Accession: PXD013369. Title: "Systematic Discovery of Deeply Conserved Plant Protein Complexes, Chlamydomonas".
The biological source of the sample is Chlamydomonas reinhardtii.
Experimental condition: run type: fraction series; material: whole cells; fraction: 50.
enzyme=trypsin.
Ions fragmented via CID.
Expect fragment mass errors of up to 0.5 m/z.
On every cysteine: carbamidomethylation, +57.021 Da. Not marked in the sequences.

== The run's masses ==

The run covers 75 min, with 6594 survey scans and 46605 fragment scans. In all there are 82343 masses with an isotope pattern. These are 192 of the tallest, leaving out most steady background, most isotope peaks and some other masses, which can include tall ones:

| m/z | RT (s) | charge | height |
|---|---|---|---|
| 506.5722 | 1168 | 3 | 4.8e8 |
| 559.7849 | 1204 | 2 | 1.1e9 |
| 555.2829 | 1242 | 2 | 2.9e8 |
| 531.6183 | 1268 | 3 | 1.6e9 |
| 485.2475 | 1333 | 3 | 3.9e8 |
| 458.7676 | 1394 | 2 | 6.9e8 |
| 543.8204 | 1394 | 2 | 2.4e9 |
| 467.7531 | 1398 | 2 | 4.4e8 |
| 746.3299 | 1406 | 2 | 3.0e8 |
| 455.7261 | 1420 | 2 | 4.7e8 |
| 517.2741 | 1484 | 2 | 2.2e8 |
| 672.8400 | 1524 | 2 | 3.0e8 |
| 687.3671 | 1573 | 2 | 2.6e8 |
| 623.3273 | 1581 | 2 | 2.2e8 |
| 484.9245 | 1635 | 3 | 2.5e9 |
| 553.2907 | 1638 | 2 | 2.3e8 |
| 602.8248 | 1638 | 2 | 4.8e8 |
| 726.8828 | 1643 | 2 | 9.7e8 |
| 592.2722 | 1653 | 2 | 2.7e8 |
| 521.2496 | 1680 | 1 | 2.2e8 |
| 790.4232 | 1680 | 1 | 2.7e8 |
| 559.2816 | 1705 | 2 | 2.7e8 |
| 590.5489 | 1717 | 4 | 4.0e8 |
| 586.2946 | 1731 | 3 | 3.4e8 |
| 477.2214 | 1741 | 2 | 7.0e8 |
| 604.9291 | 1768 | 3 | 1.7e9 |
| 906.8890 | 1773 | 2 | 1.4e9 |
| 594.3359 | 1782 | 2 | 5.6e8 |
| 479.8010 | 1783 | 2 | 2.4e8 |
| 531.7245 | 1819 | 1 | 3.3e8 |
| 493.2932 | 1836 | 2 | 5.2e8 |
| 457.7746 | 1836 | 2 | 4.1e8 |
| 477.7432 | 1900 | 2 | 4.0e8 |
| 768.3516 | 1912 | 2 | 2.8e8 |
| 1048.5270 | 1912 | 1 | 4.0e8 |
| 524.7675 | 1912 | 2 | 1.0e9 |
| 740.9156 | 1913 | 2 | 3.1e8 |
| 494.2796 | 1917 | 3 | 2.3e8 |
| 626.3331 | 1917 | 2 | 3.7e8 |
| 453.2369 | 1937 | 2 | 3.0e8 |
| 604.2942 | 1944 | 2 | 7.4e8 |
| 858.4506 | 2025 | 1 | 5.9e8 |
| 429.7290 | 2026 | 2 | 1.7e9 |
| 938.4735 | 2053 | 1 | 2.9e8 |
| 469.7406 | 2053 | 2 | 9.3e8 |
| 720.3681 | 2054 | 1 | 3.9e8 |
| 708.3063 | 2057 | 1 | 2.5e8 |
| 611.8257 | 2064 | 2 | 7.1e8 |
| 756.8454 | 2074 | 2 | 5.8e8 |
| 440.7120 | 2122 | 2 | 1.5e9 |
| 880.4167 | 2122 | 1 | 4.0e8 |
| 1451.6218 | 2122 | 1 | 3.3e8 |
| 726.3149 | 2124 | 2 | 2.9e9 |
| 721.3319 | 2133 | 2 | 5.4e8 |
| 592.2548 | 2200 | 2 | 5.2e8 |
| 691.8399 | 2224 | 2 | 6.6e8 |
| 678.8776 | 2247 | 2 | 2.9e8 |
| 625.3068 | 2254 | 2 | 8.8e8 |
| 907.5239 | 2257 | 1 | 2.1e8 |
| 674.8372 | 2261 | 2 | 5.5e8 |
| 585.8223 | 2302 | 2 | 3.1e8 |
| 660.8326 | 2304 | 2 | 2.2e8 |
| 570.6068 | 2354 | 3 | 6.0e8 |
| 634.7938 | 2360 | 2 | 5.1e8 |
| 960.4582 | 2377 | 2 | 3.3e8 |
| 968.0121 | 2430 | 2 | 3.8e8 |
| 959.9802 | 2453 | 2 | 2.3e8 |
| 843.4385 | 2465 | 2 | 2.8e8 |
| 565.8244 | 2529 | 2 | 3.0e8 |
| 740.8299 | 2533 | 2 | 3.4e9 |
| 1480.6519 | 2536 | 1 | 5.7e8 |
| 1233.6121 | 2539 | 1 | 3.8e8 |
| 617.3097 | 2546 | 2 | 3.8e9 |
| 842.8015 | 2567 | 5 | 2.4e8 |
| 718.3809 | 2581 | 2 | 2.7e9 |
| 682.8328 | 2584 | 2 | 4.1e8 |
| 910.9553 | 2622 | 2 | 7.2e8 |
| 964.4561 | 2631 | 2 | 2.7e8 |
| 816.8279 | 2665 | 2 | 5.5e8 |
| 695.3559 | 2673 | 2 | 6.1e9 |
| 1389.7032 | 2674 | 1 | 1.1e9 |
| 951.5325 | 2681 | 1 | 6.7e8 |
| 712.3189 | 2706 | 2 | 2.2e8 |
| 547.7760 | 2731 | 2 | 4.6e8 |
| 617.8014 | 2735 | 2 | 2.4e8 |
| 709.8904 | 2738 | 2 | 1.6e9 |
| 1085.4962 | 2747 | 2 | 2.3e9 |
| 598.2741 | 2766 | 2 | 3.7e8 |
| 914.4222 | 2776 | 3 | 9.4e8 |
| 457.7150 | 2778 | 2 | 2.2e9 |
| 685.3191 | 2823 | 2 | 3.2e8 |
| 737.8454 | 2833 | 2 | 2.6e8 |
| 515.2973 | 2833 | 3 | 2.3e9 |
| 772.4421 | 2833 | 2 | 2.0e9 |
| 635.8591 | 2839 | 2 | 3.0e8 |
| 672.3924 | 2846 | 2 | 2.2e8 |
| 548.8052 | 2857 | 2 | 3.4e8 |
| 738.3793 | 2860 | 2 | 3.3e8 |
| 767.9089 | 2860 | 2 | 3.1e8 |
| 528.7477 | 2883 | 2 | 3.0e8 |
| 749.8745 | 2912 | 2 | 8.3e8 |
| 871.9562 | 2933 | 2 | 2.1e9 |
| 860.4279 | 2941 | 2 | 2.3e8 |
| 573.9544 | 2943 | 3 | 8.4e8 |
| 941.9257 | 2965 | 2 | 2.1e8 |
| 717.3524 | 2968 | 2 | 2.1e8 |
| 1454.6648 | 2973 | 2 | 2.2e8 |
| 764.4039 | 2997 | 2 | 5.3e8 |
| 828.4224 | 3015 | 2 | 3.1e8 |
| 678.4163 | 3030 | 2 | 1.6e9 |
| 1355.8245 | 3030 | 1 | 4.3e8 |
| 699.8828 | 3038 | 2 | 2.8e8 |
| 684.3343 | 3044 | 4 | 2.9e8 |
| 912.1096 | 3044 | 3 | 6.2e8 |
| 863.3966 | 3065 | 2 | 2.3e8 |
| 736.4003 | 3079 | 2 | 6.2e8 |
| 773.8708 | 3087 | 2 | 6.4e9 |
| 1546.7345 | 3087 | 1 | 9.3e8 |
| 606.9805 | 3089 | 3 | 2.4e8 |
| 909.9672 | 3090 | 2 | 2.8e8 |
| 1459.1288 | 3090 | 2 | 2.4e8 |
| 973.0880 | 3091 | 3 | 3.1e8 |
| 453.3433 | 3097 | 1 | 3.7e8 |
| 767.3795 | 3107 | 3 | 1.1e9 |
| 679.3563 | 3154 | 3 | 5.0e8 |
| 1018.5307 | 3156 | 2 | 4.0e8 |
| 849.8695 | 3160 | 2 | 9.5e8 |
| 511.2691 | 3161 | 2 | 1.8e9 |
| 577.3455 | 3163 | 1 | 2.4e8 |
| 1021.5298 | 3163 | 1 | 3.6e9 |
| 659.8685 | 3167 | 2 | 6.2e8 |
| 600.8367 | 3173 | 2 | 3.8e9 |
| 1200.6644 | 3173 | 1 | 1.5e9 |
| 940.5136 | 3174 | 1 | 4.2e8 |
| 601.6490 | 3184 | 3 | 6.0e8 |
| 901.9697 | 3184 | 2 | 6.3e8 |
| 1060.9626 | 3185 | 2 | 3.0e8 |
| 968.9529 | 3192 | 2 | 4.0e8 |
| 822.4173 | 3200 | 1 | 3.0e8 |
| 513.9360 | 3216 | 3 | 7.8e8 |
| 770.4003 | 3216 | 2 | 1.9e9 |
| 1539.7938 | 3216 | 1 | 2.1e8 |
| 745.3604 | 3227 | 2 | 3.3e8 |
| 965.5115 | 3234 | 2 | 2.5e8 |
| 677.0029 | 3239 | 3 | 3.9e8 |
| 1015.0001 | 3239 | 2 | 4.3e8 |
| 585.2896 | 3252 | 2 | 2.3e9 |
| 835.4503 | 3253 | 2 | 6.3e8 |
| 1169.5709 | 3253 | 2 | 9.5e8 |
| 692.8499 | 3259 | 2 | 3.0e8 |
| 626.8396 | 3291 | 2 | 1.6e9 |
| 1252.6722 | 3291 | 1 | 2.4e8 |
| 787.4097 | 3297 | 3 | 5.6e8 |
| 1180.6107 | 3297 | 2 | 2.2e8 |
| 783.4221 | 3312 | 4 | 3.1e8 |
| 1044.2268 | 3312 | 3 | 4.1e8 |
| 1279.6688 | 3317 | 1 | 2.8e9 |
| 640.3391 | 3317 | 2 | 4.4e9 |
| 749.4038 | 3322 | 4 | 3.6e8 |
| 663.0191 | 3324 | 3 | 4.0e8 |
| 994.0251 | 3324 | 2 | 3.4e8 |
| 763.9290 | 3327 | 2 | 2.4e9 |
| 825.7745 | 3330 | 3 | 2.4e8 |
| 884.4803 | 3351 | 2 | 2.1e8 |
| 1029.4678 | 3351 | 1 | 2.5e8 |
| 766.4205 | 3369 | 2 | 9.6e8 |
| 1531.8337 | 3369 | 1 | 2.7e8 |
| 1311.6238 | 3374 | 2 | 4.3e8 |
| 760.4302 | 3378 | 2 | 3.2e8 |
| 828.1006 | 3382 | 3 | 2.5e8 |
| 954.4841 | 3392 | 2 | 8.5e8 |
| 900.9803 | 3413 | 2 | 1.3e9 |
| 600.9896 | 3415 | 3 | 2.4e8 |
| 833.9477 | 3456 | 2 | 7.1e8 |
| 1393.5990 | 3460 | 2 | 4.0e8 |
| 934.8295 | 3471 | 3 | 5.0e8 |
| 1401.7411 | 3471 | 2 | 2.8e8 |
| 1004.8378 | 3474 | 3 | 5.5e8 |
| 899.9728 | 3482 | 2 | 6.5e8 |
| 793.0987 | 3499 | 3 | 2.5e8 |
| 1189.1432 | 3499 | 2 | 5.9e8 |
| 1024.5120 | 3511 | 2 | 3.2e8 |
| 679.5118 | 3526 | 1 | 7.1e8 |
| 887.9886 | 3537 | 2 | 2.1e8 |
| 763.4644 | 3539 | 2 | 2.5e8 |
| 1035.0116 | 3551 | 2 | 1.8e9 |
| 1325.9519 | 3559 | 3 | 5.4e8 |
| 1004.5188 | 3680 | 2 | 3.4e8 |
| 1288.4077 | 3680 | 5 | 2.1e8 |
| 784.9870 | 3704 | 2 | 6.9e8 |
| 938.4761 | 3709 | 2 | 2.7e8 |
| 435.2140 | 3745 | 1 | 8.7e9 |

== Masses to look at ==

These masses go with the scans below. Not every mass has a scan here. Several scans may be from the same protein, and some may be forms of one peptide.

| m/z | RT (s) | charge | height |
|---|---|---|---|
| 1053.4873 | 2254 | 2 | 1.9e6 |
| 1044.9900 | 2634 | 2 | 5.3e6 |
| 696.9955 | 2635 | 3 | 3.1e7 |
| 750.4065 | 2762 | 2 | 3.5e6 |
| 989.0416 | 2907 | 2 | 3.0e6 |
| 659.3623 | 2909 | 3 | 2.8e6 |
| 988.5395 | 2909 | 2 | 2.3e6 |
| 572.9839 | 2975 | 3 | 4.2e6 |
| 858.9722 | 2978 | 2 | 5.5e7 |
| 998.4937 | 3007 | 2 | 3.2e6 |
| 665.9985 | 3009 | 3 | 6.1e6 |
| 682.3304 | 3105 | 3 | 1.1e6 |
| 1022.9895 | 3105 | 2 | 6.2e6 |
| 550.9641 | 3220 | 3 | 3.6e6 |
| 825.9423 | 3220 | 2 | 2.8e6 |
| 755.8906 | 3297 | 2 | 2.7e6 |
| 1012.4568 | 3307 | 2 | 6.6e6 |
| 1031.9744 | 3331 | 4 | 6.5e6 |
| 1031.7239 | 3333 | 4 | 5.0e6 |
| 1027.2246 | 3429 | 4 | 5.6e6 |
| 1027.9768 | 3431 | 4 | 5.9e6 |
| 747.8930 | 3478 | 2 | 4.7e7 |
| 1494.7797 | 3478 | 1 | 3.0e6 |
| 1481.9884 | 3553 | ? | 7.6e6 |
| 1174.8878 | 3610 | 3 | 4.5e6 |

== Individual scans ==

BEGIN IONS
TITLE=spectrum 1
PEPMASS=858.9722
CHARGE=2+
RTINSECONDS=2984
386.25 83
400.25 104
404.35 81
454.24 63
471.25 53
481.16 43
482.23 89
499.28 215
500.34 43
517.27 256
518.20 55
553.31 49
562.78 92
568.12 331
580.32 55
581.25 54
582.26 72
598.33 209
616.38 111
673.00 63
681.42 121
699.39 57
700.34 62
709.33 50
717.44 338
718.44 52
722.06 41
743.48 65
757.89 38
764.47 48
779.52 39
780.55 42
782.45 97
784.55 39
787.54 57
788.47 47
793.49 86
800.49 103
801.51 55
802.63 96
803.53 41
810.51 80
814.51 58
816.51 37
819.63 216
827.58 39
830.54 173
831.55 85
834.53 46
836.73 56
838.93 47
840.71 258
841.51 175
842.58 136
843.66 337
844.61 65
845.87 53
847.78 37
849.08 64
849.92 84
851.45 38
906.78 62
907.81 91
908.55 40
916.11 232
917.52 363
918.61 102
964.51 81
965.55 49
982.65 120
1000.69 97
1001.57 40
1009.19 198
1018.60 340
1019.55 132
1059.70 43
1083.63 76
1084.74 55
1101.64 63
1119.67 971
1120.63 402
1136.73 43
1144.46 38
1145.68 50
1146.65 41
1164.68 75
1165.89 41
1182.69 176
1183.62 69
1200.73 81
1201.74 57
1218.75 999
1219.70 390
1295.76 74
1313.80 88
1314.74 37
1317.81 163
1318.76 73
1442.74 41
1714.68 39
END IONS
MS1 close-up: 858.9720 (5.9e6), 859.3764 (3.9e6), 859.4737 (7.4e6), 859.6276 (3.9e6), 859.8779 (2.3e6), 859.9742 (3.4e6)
Annotation: 404.35 y3 +EQK, 517.27 y4 +L, 616.38 y5 +V, 717.44 y6 +T, 830.54 y7 +I, 917.52 y8 +S, 1018.60 y9 +T, 1119.67 y10 +T, 1218.75 y11 +V, 1317.81 y12 +V, 400.25 b4, 499.28 b5 +V, 598.33 b6 +V, 800.49 b8 +TT, 1000.69 b10 +SI, 1313.80 b13 +TVL, 1442.74 b14 +E, 386.25 y3-H2O, 700.34 y6-NH3, 482.23 b5-NH3, 580.32 b6-H2O, 681.42 b7-H2O, 782.45 b8-H2O, 1083.63 b11-H2O, 1182.69 b12-H2O, 1295.76 b13-H2O, 471.25 a5, 1200.73 b12 or y11-H2O, 849.92 precursor-H2O^2, 518.20 y4 iso1, 718.44 y6 iso1, 801.51 b8 iso1, 831.55 y7 iso1, 918.61 y8 iso1, 1019.55 y9 iso1, 1084.74 b11-H2O iso1, 1120.63 y10 iso1, 1219.70 y11 iso1, 1314.74 b13 iso1, 1318.76 y12 iso1
Candidate: VGDQVVTTSITVLEQK
Est. probability: 99%
Could also be: n/a

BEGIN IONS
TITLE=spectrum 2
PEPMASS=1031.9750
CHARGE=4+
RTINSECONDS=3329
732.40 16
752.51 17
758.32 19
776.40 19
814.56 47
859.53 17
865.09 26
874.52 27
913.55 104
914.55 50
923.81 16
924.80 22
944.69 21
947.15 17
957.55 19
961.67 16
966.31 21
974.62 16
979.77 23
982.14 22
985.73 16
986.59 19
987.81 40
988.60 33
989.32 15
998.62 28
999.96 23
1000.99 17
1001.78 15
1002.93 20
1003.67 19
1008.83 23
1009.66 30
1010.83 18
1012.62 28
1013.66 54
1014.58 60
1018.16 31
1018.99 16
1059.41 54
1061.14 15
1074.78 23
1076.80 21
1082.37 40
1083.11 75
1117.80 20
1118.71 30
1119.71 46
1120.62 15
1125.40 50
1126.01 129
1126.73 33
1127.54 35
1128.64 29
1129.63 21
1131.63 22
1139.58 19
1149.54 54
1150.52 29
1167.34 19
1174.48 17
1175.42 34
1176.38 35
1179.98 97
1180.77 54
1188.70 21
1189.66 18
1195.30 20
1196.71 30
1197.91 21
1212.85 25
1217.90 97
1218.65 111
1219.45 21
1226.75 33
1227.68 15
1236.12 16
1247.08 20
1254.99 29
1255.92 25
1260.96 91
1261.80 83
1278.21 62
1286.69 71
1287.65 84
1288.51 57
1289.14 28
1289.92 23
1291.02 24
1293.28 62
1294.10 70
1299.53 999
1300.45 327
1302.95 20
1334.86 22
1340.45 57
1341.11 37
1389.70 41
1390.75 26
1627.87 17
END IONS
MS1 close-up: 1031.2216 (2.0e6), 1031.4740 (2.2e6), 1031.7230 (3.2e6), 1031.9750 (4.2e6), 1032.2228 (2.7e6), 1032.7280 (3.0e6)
Annotation: 1012.62 y9, 1127.54 y10 +D, 1226.75 y11 +V, 1389.70 y12 +Y, 1217.90 y31^3, 1260.96 y32^3 +E, 1179.98 y30^3 or b20-NH3^2, 1128.64 y10 iso1, 1227.68 y11 iso1, 1390.75 y12 iso1
Candidate: NIDENYEAAM[+15.9949]EHNPENFIQVNMLYVDMEVNGVHVK selected as M+3
Est. probability: 70%
Could also be: NIDENYEAAMEHNPENFIQVNM[+15.9949]LYVDMEVNGVHVK selected as M+3 [10%]; NIDENYEAAM[+15.9949]EHNPEN[+0.9840]FIQVNMLYVDMEVNGVHVK selected as M+2 [5%]

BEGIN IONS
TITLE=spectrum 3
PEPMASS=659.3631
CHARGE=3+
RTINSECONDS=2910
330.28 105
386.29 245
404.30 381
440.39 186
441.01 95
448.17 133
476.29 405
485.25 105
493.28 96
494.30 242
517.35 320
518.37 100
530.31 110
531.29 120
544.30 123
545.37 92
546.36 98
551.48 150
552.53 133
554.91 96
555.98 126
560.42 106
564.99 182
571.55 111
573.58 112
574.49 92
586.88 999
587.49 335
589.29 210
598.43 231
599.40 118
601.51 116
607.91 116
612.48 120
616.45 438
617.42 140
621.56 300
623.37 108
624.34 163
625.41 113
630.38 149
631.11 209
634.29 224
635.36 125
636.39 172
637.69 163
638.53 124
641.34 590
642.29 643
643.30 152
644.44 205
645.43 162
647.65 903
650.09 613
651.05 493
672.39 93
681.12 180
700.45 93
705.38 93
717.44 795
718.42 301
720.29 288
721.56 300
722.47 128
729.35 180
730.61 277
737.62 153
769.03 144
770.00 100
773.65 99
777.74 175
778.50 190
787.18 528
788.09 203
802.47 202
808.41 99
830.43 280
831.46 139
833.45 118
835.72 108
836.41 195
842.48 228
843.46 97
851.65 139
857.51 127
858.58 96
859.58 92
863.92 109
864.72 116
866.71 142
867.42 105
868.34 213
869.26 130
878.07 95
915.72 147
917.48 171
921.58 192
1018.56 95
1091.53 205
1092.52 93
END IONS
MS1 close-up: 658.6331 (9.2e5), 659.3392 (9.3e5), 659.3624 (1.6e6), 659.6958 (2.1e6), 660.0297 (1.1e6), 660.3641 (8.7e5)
Compared with scan 1, the neutral mass is about 259.14 Da heavier. Shared peaks include that scan's y3, y4, y5, y6, y8 and y9. Moved by the same mass: scan 1's b6 to 857.51 (b8 here).
Annotation: 404.30 y3 +EQK, 517.35 y4 +L, 616.45 y5 +V, 717.44 y6 +T, 917.48 y8 +SI, 1018.56 y9 +T, 560.42 y10^2 +T, 531.29 b5, 857.51 b8 +QVV, 530.31 b10^2 +TT, 630.38 b12^2 +SI, 681.12 b13^2 +T, 730.61 b14^2 +V, 787.18 b15^2 +L, 851.65 b16^2 +E, 915.72 b17^2 +Q, 386.29 y3-H2O, 598.43 y5-H2O, 700.45 y6-NH3, 641.34 b6-H2O, 642.29 b6-NH3, 621.56 b12-H2O^2, 721.56 b14-H2O^2, 518.37 y4 iso1, 617.42 y5 iso1, 643.30 b6-NH3 iso1, 718.42 y6 iso1
Candidate: MKVGDQVVTTSITVLEQK
Est. probability: 99%
Could also be: n/a

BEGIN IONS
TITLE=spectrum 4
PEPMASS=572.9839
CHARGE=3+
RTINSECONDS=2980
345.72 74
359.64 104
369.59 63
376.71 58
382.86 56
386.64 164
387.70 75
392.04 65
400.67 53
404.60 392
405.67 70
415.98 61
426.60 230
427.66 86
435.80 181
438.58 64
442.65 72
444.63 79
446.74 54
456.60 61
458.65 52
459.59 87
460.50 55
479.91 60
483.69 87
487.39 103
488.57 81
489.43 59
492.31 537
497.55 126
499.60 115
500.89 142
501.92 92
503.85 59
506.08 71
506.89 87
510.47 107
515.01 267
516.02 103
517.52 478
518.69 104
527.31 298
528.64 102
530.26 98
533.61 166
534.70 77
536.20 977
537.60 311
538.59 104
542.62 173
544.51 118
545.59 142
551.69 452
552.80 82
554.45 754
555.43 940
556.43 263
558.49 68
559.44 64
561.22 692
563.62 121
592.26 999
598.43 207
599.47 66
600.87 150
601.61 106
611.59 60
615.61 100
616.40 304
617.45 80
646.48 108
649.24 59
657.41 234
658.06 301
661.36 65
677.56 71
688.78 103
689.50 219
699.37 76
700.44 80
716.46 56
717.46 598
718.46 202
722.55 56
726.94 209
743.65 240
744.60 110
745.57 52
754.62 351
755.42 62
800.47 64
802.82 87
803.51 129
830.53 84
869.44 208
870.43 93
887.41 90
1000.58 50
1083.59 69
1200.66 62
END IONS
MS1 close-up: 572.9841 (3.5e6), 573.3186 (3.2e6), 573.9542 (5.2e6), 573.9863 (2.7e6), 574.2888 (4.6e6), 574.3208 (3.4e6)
The same neutral mass as scan 1, at another charge and at about the same time. The peaks in common include that scan's b6, b8, b10, y3, y4, y5, y6 and y7.
Annotation: 404.60 y3 +EQK, 517.52 y4 +L, 616.40 y5 +V, 717.46 y6 +T, 830.53 y7 +I, 459.59 y8^2 +S, 598.43 b6, 699.37 b7 +T, 800.47 b8 +T, 887.41 b9 +S, 1000.58 b10 +I, 551.69 b11^2 +T, 1200.66 b12 +V, 657.41 b13^2 +L, 700.44 y6-NH3, 542.62 b11-H2O^2, 592.26 b12-H2O^2, 500.89 b10^2 or y9-H2O^2, 600.87 b12^2 or y11-H2O^2, 405.67 y3 iso1, 518.69 y4 iso1, 617.45 y5 iso1, 718.46 y6 iso1
Candidate: VGDQVVTTSITVLEQK
Est. probability: 99%
Could also be: n/a

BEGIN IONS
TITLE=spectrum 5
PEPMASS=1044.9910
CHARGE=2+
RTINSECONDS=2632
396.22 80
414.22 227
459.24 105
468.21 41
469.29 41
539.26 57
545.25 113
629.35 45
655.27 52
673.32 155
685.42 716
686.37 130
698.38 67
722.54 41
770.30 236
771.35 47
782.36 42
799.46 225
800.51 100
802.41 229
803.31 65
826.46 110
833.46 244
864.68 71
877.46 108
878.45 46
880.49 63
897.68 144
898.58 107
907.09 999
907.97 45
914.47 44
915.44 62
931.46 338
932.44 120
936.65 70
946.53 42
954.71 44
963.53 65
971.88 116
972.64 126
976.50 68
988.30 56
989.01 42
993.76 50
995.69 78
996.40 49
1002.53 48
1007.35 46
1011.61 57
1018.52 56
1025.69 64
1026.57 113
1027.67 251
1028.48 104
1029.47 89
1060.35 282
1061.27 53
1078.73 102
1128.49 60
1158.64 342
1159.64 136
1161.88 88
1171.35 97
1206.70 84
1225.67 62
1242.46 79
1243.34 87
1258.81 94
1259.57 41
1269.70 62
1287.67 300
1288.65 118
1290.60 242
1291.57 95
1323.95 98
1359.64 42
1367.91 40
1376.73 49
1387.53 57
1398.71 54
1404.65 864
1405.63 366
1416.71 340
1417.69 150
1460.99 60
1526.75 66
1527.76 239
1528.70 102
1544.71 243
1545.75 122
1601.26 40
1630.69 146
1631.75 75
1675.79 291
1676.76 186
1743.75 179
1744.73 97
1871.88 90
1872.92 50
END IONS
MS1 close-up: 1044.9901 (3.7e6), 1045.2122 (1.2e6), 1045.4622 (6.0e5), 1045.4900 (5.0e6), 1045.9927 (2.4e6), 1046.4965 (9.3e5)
Annotation: 459.24 y4, 685.42 y6 +PE, 799.46 y7 +N, 946.53 y8 +F, 1158.64 y10 +DP, 1287.67 y11 +E, 1416.71 y12 +E, 1544.71 y13 +Q, 1675.79 y14 +M, 907.09 y15^2 +H, 414.22 b3 +LYH, 545.25 b4 +M, 673.32 b5 +Q, 802.41 b6 +E, 931.46 b7 +E, 1290.60 b10 +DPF, 1404.65 b11 +N, 1630.69 b13 +PE, 1743.75 b14 +L, 1871.88 b15 +Q, 782.36 y7-NH3, 1025.69 y9-H2O, 1026.57 y9-NH3, 1269.70 y11-H2O, 1398.71 y12-H2O, 1526.75 y13-H2O, 1527.76 y13-NH3, 396.22 b3-H2O, 655.27 b5-H2O, 914.47 b7-NH3, 1387.53 b11-NH3, 1018.52 a8, 686.37 y6 iso1, 800.51 y7 iso1, 803.31 b6 iso1, 932.44 b7 iso1, 1159.64 y10 iso1, 1288.65 y11 iso1, 1291.57 b10 iso1, 1405.63 b11 iso1, 1417.69 y12 iso1, 1528.70 y13-NH3 iso1, 1545.75 y13 iso1, 1631.75 b13 iso1, 1676.76 y14 iso1, 1744.73 b14 iso1, 1872.92 b15 iso1
Candidate: LYHMQEEDPFNPELQAK
Est. probability: 99%
Could also be: n/a

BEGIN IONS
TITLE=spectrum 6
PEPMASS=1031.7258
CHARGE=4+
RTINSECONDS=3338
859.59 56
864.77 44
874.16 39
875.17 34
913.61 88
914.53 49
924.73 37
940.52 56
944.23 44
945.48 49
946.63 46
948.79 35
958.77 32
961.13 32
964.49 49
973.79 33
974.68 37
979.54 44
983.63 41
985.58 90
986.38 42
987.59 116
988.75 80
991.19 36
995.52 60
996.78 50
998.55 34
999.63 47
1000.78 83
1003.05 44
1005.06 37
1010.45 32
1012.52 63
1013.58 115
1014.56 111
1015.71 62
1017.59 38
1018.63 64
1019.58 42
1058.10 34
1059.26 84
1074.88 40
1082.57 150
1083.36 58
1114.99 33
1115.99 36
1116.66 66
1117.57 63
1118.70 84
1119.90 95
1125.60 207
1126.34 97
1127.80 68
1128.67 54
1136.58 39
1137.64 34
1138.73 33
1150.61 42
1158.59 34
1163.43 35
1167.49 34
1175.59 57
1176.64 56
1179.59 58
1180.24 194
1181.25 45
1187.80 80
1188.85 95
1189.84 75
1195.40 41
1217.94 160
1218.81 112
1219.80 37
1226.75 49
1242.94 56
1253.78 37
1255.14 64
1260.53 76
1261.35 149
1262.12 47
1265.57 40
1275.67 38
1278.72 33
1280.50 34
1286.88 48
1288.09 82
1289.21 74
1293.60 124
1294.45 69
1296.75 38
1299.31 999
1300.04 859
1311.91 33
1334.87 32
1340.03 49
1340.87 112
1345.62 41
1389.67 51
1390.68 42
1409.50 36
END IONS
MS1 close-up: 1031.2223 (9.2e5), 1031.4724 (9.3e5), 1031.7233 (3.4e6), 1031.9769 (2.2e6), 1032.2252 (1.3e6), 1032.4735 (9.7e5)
Annotation: 1012.52 y9, 1389.67 y12 +YVD, 1288.09 y22^2, 1082.57 y28^3, 1217.94 y31^3 +NYE, 1299.31 y33^3 +DE, 1167.49 b10, 1390.68 y12 iso1
Candidate: NIDENYEAAM[+15.9949]EHNPENFIQVNMLYVDMEVNGVHVK selected as M+2
Est. probability: 70%
Could also be: NIDENYEAAM[+15.9949]EHNPENFIQVNMLYVDMEVN[+0.9840]GVHVK selected as M+1 [10%]

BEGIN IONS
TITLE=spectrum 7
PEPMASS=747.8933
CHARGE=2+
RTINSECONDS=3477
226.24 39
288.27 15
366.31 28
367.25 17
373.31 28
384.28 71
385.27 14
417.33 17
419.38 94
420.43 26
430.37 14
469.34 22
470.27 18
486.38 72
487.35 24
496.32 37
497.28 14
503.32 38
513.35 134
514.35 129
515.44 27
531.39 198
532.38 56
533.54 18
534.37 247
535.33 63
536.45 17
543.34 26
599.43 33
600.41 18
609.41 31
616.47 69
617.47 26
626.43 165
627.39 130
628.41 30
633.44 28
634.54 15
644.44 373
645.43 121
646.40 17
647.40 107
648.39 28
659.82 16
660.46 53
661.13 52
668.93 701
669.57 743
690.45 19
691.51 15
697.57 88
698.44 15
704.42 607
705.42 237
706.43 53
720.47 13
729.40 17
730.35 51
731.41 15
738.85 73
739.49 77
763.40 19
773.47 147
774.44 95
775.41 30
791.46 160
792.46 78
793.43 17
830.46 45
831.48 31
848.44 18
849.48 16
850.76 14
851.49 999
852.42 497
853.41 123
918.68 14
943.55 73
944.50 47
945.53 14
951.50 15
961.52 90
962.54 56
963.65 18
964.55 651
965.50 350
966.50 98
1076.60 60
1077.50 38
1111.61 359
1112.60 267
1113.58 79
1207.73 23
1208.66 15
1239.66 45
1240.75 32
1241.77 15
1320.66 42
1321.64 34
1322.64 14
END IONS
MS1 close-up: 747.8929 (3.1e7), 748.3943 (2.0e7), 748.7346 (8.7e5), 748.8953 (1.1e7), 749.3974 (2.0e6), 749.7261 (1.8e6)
Annotation: 288.27 y2 +LR, 419.38 y3 +M, 534.37 y4 +D, 647.40 y5 +L, 704.42 y6 +G, 851.49 y7 +F, 964.55 y8 +I, 1111.61 y9 +F, 1239.66 y10 +Q, 668.93 y11^2 +P, 697.57 y12^2 +G, 384.28 b4, 531.39 b5 +F, 644.44 b6 +I, 791.46 b7 +F, 848.44 b8 +G, 961.52 b9 +L, 1076.60 b10 +D, 1207.73 b11 +M, 1320.66 b12 +L, 366.31 b4-H2O, 513.35 b5-H2O, 626.43 b6-H2O, 773.47 b7-H2O, 830.46 b8-H2O, 943.55 b9-H2O, 503.32 a5, 616.47 a6, 385.27 b4 iso1, 420.43 y3 iso1, 532.38 b5 iso1, 535.33 y4 iso1, 645.43 b6 iso1, 648.39 y5 iso1, 705.42 y6 iso1, 792.46 b7 iso1, 852.42 y7 iso1, 962.54 b9 iso1, 965.50 y8 iso1, 1077.50 b10 iso1, 1112.60 y9 iso1, 1208.66 b11 iso1, 1240.75 y10 iso1, 1321.64 b12 iso1
Candidate: TGPQFIFGLDMLR
Est. probability: 99%
Could also be: n/a

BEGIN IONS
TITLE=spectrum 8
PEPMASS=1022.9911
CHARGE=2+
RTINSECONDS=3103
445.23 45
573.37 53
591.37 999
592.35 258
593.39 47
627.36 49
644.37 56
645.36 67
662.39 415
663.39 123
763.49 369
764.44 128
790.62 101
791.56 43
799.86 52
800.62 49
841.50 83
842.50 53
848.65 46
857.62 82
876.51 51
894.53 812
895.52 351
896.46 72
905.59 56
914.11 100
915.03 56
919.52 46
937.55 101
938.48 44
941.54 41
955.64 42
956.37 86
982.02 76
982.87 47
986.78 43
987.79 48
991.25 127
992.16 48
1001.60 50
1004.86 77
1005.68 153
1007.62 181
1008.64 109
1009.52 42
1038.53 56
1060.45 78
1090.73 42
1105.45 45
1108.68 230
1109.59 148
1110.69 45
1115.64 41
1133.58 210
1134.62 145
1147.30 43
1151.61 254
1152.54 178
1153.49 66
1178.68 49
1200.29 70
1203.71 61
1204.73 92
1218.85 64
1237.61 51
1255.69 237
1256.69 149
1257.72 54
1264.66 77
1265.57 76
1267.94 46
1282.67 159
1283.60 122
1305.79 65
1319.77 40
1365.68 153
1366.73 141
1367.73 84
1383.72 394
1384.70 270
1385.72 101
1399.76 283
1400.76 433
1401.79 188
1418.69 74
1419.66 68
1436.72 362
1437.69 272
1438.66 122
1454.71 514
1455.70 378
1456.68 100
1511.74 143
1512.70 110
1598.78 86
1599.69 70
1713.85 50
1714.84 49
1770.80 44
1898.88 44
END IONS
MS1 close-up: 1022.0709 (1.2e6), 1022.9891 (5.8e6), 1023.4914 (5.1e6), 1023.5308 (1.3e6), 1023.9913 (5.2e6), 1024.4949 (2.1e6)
Annotation: 763.49 y7, 894.53 y8 +M, 1007.62 y9 +I, 1108.68 y10 +T, 1255.69 y11 +M[+15.9949], 1383.72 y12 +Q, 1511.74 y14 +GA, 1598.78 y15 +S, 1713.85 y16 +D, 857.62 y16^2, 914.11 y17^2 +I, 937.55 b9, 1038.53 b10 +T, 1151.61 b11 +I, 1282.67 b12 +M, 1898.88 b18, 876.51 y8-H2O, 1090.73 y10-H2O, 1237.61 y11-H2O, 919.52 b9-H2O, 1133.58 b11-H2O, 1264.66 b12-H2O, 1365.68 b13-H2O, 1436.72 b14-H2O, 591.37 y5 or b6, 662.39 y6 or b7, 1454.71 y13 or b14, 764.44 y7 iso1, 895.52 y8 iso1, 938.48 b9 iso1, 1008.64 y9 iso1, 1109.59 y10 iso1, 1152.54 b11 iso1, 1256.69 y11 iso1, 1283.60 b12 iso1, 1384.70 y12 iso1, 1512.70 y14 iso1, 1599.69 y15 iso1, 1714.84 y16 iso1
Candidate: AFIDSGAQM[+15.9949]TIMTAPFAEK
Est. probability: 99%
Could also be: n/a

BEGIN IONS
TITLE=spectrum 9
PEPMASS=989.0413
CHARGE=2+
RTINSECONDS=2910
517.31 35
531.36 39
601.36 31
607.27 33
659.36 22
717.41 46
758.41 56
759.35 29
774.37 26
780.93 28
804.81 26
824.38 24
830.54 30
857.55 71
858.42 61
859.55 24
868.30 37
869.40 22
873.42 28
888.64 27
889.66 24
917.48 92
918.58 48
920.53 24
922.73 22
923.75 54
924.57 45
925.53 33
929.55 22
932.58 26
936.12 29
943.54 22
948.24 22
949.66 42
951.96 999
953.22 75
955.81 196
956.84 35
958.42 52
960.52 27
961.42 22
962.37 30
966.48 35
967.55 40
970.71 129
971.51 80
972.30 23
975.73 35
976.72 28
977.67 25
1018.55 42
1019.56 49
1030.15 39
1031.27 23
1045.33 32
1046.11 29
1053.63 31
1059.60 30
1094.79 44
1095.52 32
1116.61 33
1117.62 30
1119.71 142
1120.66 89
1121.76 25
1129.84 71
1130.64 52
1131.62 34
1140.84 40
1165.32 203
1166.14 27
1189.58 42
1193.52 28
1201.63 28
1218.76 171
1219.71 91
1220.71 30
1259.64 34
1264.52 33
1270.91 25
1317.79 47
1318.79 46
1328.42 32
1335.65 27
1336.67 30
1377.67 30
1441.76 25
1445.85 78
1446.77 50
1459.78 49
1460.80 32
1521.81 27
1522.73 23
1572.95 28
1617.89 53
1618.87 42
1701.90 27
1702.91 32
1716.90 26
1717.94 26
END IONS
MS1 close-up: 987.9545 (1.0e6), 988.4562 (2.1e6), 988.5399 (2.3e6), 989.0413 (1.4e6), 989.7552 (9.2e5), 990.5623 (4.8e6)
Annotation: 517.31 y4, 717.41 y6 +TV, 830.54 y7 +I, 917.48 y8 +S, 1018.55 y9 +T, 1119.71 y10 +T, 1218.76 y11 +V, 1317.79 y12 +V, 1445.85 y13 +Q, 1617.89 y15 +GD, 1716.90 y16 +V, 531.36 b5, 659.36 b6 +Q, 758.41 b7 +V, 857.55 b8 +V, 1059.60 b10 +TT, 1259.64 b12 +SI, 1459.78 b14 +TV, 1572.95 b15 +L, 1701.90 b16 +E, 1441.76 b14-H2O, 759.35 b7 iso1, 918.58 y8 iso1, 1120.66 y10 iso1, 1219.71 y11 iso1, 1318.79 y12 iso1, 1446.77 y13 iso1, 1460.80 b14 iso1, 1618.87 y15 iso1, 1702.91 b16 iso1, 1717.94 y16 iso1
Candidate: MKVGDQVVTTSITVLEQK selected as M+1
Est. probability: 99%
Could also be: n/a

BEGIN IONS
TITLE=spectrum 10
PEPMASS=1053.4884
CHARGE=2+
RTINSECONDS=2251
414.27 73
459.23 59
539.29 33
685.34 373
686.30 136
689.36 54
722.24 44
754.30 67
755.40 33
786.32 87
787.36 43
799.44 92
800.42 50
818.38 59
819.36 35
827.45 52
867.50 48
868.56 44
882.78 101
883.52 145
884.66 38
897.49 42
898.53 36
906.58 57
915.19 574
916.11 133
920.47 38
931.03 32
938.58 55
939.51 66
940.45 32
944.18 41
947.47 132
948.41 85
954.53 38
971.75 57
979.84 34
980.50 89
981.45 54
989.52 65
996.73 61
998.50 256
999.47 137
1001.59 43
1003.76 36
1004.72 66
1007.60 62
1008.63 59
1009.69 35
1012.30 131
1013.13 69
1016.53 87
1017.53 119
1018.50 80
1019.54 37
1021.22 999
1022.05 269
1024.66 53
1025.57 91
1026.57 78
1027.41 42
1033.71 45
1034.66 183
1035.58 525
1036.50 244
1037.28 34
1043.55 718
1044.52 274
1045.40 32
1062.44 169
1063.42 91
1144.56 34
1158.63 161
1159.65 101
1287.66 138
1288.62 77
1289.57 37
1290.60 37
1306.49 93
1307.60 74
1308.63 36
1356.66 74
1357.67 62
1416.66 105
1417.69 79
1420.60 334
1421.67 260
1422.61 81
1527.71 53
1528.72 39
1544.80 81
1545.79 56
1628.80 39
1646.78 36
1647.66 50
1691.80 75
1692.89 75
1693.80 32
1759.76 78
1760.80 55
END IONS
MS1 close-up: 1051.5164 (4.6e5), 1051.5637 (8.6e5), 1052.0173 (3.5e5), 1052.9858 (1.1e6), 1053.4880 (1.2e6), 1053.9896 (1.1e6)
Annotation: 459.23 y4, 685.34 y6 +PE, 799.44 y7 +N, 1043.55 y9 +PF, 1158.63 y10 +D, 1287.66 y11 +E, 1416.66 y12 +E, 1544.80 y13 +Q, 1691.80 y14 +M[+15.9949], 915.19 y15^2 +H, 414.27 b3 +LYH, 689.36 b5 +M[+15.9949]Q, 818.38 b6 +E, 947.47 b7 +E, 1062.44 b8 +D, 1306.49 b10 +PF, 1420.60 b11 +N, 1646.78 b13 +PE, 1759.76 b14 +L, 1025.57 y9-H2O, 1527.71 y13-NH3, 686.30 y6 iso1, 819.36 b6 iso1, 948.41 b7 iso1, 1044.52 y9 iso1, 1063.42 b8 iso1, 1159.65 y10 iso1, 1307.60 b10 iso1, 1417.69 y12 iso1, 1421.67 b11 iso1, 1528.72 y13-NH3 iso1, 1545.79 y13 iso1, 1692.89 y14 iso1, 1760.80 b14 iso1
Candidate: LYHM[+15.9949]QEEDPFNPELQAK selected as M+1
Est. probability: 99%
Could also be: n/a

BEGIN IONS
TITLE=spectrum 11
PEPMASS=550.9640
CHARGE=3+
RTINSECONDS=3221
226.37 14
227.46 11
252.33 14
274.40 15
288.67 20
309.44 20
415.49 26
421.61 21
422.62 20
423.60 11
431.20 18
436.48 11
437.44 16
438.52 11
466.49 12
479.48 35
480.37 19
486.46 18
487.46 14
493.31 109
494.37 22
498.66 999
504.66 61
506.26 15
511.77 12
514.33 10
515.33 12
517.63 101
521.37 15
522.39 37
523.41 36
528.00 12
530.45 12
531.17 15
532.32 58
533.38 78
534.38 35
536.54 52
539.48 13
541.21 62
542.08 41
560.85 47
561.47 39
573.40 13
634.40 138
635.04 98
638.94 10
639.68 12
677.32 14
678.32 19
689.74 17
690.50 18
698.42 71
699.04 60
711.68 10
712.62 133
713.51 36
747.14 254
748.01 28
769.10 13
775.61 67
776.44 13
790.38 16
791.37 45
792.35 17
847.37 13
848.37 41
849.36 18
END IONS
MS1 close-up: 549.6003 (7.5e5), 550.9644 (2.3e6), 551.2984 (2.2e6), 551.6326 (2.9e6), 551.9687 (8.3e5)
Relative to scan 7, this peptide measures about 156.10 Da heavier. The peaks in common include that scan's b7 and b8. Shifted by that mass, divided by the ion's charge: scan 7's y11^2 to 747.14 (y12^2 here), y12^2 to 775.61 (y13^2 here).
Annotation: 560.85 y9^2, 634.40 y10^2 +F, 698.42 y11^2 +Q, 747.14 y12^2 +P, 498.66 y12^3, 775.61 y13^2 +G, 517.63 y13^3, 791.37 b7, 848.37 b8 +G, 792.35 b7 iso1, 849.36 b8 iso1
Candidate: TGPQFIFGLDMLRR
Est. probability: 99%
Could also be: n/a

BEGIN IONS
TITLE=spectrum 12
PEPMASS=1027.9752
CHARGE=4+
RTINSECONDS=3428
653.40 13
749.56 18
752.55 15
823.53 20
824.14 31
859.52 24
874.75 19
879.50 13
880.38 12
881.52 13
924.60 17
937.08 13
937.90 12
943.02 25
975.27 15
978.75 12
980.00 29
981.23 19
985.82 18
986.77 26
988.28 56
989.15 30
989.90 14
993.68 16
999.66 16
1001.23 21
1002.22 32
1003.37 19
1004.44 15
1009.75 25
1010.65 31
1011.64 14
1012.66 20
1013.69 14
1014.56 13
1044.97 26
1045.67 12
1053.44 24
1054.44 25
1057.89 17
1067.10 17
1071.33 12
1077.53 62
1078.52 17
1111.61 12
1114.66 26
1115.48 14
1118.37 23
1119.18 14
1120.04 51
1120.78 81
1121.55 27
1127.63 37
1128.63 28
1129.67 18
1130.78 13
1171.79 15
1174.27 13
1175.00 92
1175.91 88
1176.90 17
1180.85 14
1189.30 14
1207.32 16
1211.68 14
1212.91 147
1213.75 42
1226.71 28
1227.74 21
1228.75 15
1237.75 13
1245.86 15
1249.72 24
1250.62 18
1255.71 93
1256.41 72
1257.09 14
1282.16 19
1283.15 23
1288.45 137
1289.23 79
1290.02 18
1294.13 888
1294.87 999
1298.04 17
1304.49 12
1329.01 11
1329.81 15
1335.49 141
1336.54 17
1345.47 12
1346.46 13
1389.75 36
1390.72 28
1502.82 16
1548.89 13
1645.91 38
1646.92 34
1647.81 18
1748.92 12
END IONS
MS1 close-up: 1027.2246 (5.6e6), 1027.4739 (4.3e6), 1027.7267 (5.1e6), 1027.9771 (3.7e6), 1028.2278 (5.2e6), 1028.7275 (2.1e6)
Annotation: 1012.66 y9, 1127.63 y10 +D, 1226.71 y11 +V, 1389.75 y12 +Y, 1044.97 y18^2, 1212.91 y31^3, 1255.71 y32^3 +E, 1294.87 b22-NH3^2, 1294.13 y33^3 or b22-H2O^2, 1013.69 y9 iso1, 1128.63 y10 iso1, 1227.74 y11 iso1, 1390.72 y12 iso1
Candidate: NIDENYEAAMEHNPENFIQVN[+0.9840]MLYVDMEVNGVHVK selected as M+2
Est. probability: 35%
Could also be: NIDENYEAAMEHNPENFIQVNMLYVDMEVNGVHVK selected as M+3 [25%]; N[+0.9840]IDENYEAAMEHNPENFIQVNMLYVDMEVNGVHVK selected as M+2 [5%]; NIDENYEAAMEHN[+0.9840]PENFIQVNMLYVDMEVNGVHVK selected as M+2 [5%]

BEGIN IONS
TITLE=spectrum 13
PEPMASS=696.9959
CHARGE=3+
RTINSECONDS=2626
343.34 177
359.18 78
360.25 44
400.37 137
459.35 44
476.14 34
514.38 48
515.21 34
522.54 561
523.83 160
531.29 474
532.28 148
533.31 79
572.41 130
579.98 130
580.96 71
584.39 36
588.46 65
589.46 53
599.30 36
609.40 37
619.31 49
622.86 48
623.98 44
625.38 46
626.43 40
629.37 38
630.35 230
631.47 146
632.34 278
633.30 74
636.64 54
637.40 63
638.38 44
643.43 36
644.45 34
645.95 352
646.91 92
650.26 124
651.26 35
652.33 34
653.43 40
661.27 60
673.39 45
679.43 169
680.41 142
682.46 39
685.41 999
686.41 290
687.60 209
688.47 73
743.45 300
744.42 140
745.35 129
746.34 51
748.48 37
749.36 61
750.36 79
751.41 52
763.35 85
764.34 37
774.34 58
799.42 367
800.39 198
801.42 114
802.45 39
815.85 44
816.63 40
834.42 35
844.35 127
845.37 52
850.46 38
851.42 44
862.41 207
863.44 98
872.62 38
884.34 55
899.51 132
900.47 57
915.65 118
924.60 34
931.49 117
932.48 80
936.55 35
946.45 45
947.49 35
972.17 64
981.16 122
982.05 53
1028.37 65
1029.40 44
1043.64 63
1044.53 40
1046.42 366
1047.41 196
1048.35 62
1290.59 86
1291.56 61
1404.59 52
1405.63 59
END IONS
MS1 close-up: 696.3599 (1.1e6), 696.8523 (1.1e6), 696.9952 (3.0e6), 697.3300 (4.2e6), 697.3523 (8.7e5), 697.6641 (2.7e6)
The same neutral mass as scan 5, at another charge and at about the same time. Recurring here: scan 5's b5, b7, b10, b11, y4, y6, y7 and y8.
Annotation: 459.35 y4, 588.46 y5 +E, 685.41 y6 +P, 343.34 y6^2, 799.42 y7 +N, 400.37 y7^2, 946.45 y8 +F, 1043.64 y9 +P, 522.54 y9^2, 579.98 y10^2 +D, 673.39 b5, 931.49 b7 +EE, 1046.42 b8 +D, 523.83 b8^2, 572.41 b9^2 +P, 1290.59 b10 +F, 645.95 b10^2, 1404.59 b11 +N, 815.85 b13^2 +PE, 936.55 b15^2 +LQ, 686.41 y6 iso1, 800.39 y7 iso1, 932.48 b7 iso1, 1044.53 y9 iso1, 1047.41 b8 iso1, 1291.56 b10 iso1
Candidate: LYHMQEEDPFNPELQAK
Est. probability: 99%
Could also be: n/a

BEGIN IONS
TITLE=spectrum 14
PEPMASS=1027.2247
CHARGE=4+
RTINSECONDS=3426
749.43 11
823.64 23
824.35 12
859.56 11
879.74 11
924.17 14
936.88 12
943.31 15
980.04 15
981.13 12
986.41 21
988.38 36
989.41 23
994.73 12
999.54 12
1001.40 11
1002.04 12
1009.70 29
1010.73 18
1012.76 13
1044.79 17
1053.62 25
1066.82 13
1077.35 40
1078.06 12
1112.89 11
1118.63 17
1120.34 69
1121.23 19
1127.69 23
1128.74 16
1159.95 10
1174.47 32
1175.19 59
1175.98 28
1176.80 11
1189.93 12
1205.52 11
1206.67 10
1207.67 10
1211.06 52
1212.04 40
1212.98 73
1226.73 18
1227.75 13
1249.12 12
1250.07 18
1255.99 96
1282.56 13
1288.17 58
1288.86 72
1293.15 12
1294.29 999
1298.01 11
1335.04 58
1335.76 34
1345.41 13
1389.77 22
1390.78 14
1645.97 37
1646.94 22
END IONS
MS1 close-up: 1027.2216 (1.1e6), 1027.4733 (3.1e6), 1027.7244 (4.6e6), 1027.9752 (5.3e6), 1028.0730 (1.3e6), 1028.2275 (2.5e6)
Annotation: 1127.69 y10, 1389.77 y12 +YV, 1175.19 y20^2, 1288.17 y22^2 +PE, 1128.74 y10 iso1, 1390.78 y12 iso1
Candidate: NIDENYEAAMEHNPENFIQVNMLYVDMEVNGVHVK
Est. probability: 90%
Could also be: n/a

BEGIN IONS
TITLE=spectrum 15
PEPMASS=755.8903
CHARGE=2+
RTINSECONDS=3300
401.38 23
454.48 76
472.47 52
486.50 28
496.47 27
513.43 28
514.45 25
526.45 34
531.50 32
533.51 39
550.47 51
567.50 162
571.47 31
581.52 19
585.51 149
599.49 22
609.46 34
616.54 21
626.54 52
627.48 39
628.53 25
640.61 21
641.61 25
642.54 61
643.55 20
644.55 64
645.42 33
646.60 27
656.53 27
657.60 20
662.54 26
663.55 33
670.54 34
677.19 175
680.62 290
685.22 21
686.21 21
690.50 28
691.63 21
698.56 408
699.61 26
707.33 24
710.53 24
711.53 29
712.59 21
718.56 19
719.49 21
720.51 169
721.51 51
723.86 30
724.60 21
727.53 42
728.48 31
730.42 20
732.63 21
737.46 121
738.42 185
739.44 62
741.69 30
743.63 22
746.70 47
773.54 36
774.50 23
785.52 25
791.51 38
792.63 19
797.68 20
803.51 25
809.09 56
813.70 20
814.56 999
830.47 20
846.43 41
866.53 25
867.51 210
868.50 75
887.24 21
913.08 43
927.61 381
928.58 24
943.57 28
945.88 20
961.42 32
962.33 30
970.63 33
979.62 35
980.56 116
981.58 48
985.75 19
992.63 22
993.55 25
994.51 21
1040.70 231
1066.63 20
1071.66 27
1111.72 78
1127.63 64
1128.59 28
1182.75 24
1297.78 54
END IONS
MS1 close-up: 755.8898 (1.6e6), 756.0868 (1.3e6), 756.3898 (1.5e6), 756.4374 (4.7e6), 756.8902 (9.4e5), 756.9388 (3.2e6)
Compared with scan 7, this peptide measures about 15.99 Da heavier. Recurring here: that scan's b7. Shifted by that mass: scan 7's y4 to 550.47, y5 to 663.55, y6 to 720.51, y7 to 867.51, y8 to 980.56.
Annotation: 550.47 y4, 663.55 y5 +L, 720.51 y6 +G, 867.51 y7 +F, 980.56 y8 +I, 1127.63 y9 +F, 677.19 y11^2 +PQ, 791.51 b7, 773.54 b7-H2O, 830.47 b8-H2O, 943.57 b9-H2O, 721.51 y6 iso1, 792.63 b7 iso1, 868.50 y7 iso1, 981.58 y8 iso1, 1128.59 y9 iso1
Candidate: TGPQFIFGLDM[+15.9949]LR
Est. probability: 99%
Could also be: n/a

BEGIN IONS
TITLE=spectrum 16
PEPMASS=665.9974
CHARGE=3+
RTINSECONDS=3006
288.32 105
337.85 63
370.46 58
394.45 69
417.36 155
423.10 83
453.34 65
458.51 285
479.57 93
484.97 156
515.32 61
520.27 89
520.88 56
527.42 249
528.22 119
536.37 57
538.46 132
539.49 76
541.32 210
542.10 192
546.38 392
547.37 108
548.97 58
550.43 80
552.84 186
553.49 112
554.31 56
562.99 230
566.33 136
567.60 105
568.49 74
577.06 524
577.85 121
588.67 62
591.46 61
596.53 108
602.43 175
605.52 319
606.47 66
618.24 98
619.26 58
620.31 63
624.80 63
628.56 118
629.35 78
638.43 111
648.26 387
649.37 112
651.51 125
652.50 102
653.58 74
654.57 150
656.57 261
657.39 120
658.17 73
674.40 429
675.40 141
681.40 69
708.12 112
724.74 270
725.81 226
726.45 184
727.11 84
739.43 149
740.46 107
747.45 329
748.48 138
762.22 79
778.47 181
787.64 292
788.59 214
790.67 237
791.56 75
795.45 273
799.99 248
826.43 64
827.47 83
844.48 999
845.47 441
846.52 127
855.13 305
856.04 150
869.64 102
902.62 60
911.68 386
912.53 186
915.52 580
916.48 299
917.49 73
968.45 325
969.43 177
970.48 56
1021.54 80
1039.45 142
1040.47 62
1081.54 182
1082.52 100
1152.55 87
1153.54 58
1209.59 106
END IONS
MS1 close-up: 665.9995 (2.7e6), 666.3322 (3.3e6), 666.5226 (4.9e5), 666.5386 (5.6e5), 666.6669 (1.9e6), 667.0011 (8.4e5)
Annotation: 288.32 y2 +LR, 417.36 y3 +E, 546.38 y4 +E, 674.40 y5 +Q, 337.85 y5^2, 394.45 y6^2 +L, 844.48 y7 +G, 915.52 y8 +A, 458.51 y8^2, 550.43 b5, 681.40 b6 +M, 968.45 b9 +GDD, 484.97 b9^2, 1081.54 b10 +I, 541.32 b10^2, 1152.55 b11 +A, 577.06 b11^2, 1209.59 b12 +G, 605.52 b12^2, 790.67 b15^2 +LQE, 855.13 b16^2 +E, 911.68 b17^2 +L, 826.43 y7-H2O, 827.47 y7-NH3, 902.62 b17-H2O^2, 547.37 y4 iso1, 675.40 y5 iso1, 845.47 y7 iso1, 916.48 y8 iso1, 969.43 b9 iso1, 1082.52 b10 iso1, 1153.54 b11 iso1
Candidate: IHDAIMGDDIAGLQEELR
Est. probability: 99%
Could also be: n/a

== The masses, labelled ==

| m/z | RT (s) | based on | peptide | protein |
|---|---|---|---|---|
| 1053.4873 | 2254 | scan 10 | LYHM[+15.9949]QEEDPFNPELQAK selected as M+1 | Uncharacterized protein (A8HZC5) |
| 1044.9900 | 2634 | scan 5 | LYHMQEEDPFNPELQAK | Uncharacterized protein (A8HZC5) |
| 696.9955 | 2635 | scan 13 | LYHMQEEDPFNPELQAK | Uncharacterized protein (A8HZC5) |
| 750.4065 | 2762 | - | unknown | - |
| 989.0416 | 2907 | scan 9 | MKVGDQVVTTSITVLEQK selected as M+1 | Uncharacterized protein (A8HZC5) |
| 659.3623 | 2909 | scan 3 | MKVGDQVVTTSITVLEQK | Uncharacterized protein (A8HZC5) |
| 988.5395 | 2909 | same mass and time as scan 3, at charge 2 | MKVGDQVVTTSITVLEQK | Uncharacterized protein (A8HZC5) |
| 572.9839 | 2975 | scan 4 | VGDQVVTTSITVLEQK | Uncharacterized protein (A8HZC5) |
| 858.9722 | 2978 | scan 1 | VGDQVVTTSITVLEQK | Uncharacterized protein (A8HZC5) |
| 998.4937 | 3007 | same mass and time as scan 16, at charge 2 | IHDAIMGDDIAGLQEELR | Uncharacterized protein (A8HZC5) |
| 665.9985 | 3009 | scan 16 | IHDAIMGDDIAGLQEELR | Uncharacterized protein (A8HZC5) |
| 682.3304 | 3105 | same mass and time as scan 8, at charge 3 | AFIDSGAQM[+15.9949]TIMTAPFAEK | Uncharacterized protein (A8HZC5) |
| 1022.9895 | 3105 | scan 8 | AFIDSGAQM[+15.9949]TIMTAPFAEK | Uncharacterized protein (A8HZC5) |
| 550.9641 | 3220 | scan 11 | TGPQFIFGLDMLRR | Uncharacterized protein (A8HZC5) |
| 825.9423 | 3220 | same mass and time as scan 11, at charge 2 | TGPQFIFGLDMLRR | Uncharacterized protein (A8HZC5) |
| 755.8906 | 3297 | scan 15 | TGPQFIFGLDM[+15.9949]LR | Uncharacterized protein (A8HZC5) |
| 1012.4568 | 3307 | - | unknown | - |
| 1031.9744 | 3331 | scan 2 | NIDENYEAAM[+15.9949]EHNPENFIQVNMLYVDMEVNGVHVK selected as M+3 (modification uncertain) | Uncharacterized protein (A8HZC5) |
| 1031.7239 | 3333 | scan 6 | NIDENYEAAM[+15.9949]EHNPENFIQVNMLYVDMEVNGVHVK selected as M+2 (uncertain) | Uncharacterized protein (A8HZC5) |
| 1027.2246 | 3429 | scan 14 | NIDENYEAAMEHNPENFIQVNMLYVDMEVNGVHVK | Uncharacterized protein (A8HZC5) |
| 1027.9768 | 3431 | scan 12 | NIDENYEAAMEHNPENFIQVN[+0.9840]MLYVDMEVNGVHVK selected as M+2 (only a guess) | Uncharacterized protein (A8HZC5), if the peptide is right |
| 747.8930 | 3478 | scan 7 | TGPQFIFGLDMLR | Uncharacterized protein (A8HZC5) |
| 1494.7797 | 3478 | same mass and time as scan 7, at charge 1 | TGPQFIFGLDMLR | Uncharacterized protein (A8HZC5) |
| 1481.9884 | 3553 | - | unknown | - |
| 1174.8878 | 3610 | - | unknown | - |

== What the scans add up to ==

- Scans 1, 2, 3, 4, 5, 6, 7, 8, 9, 10, 11, 13, 14, 15 and 16: 8 peptides of Uncharacterized protein (CHLRE_10g447300v5, A8HZC5). These scans cover residues 140-157, 173-189, 198-251 and 283-314 of its 472 residues. Scan 12 may belong here too.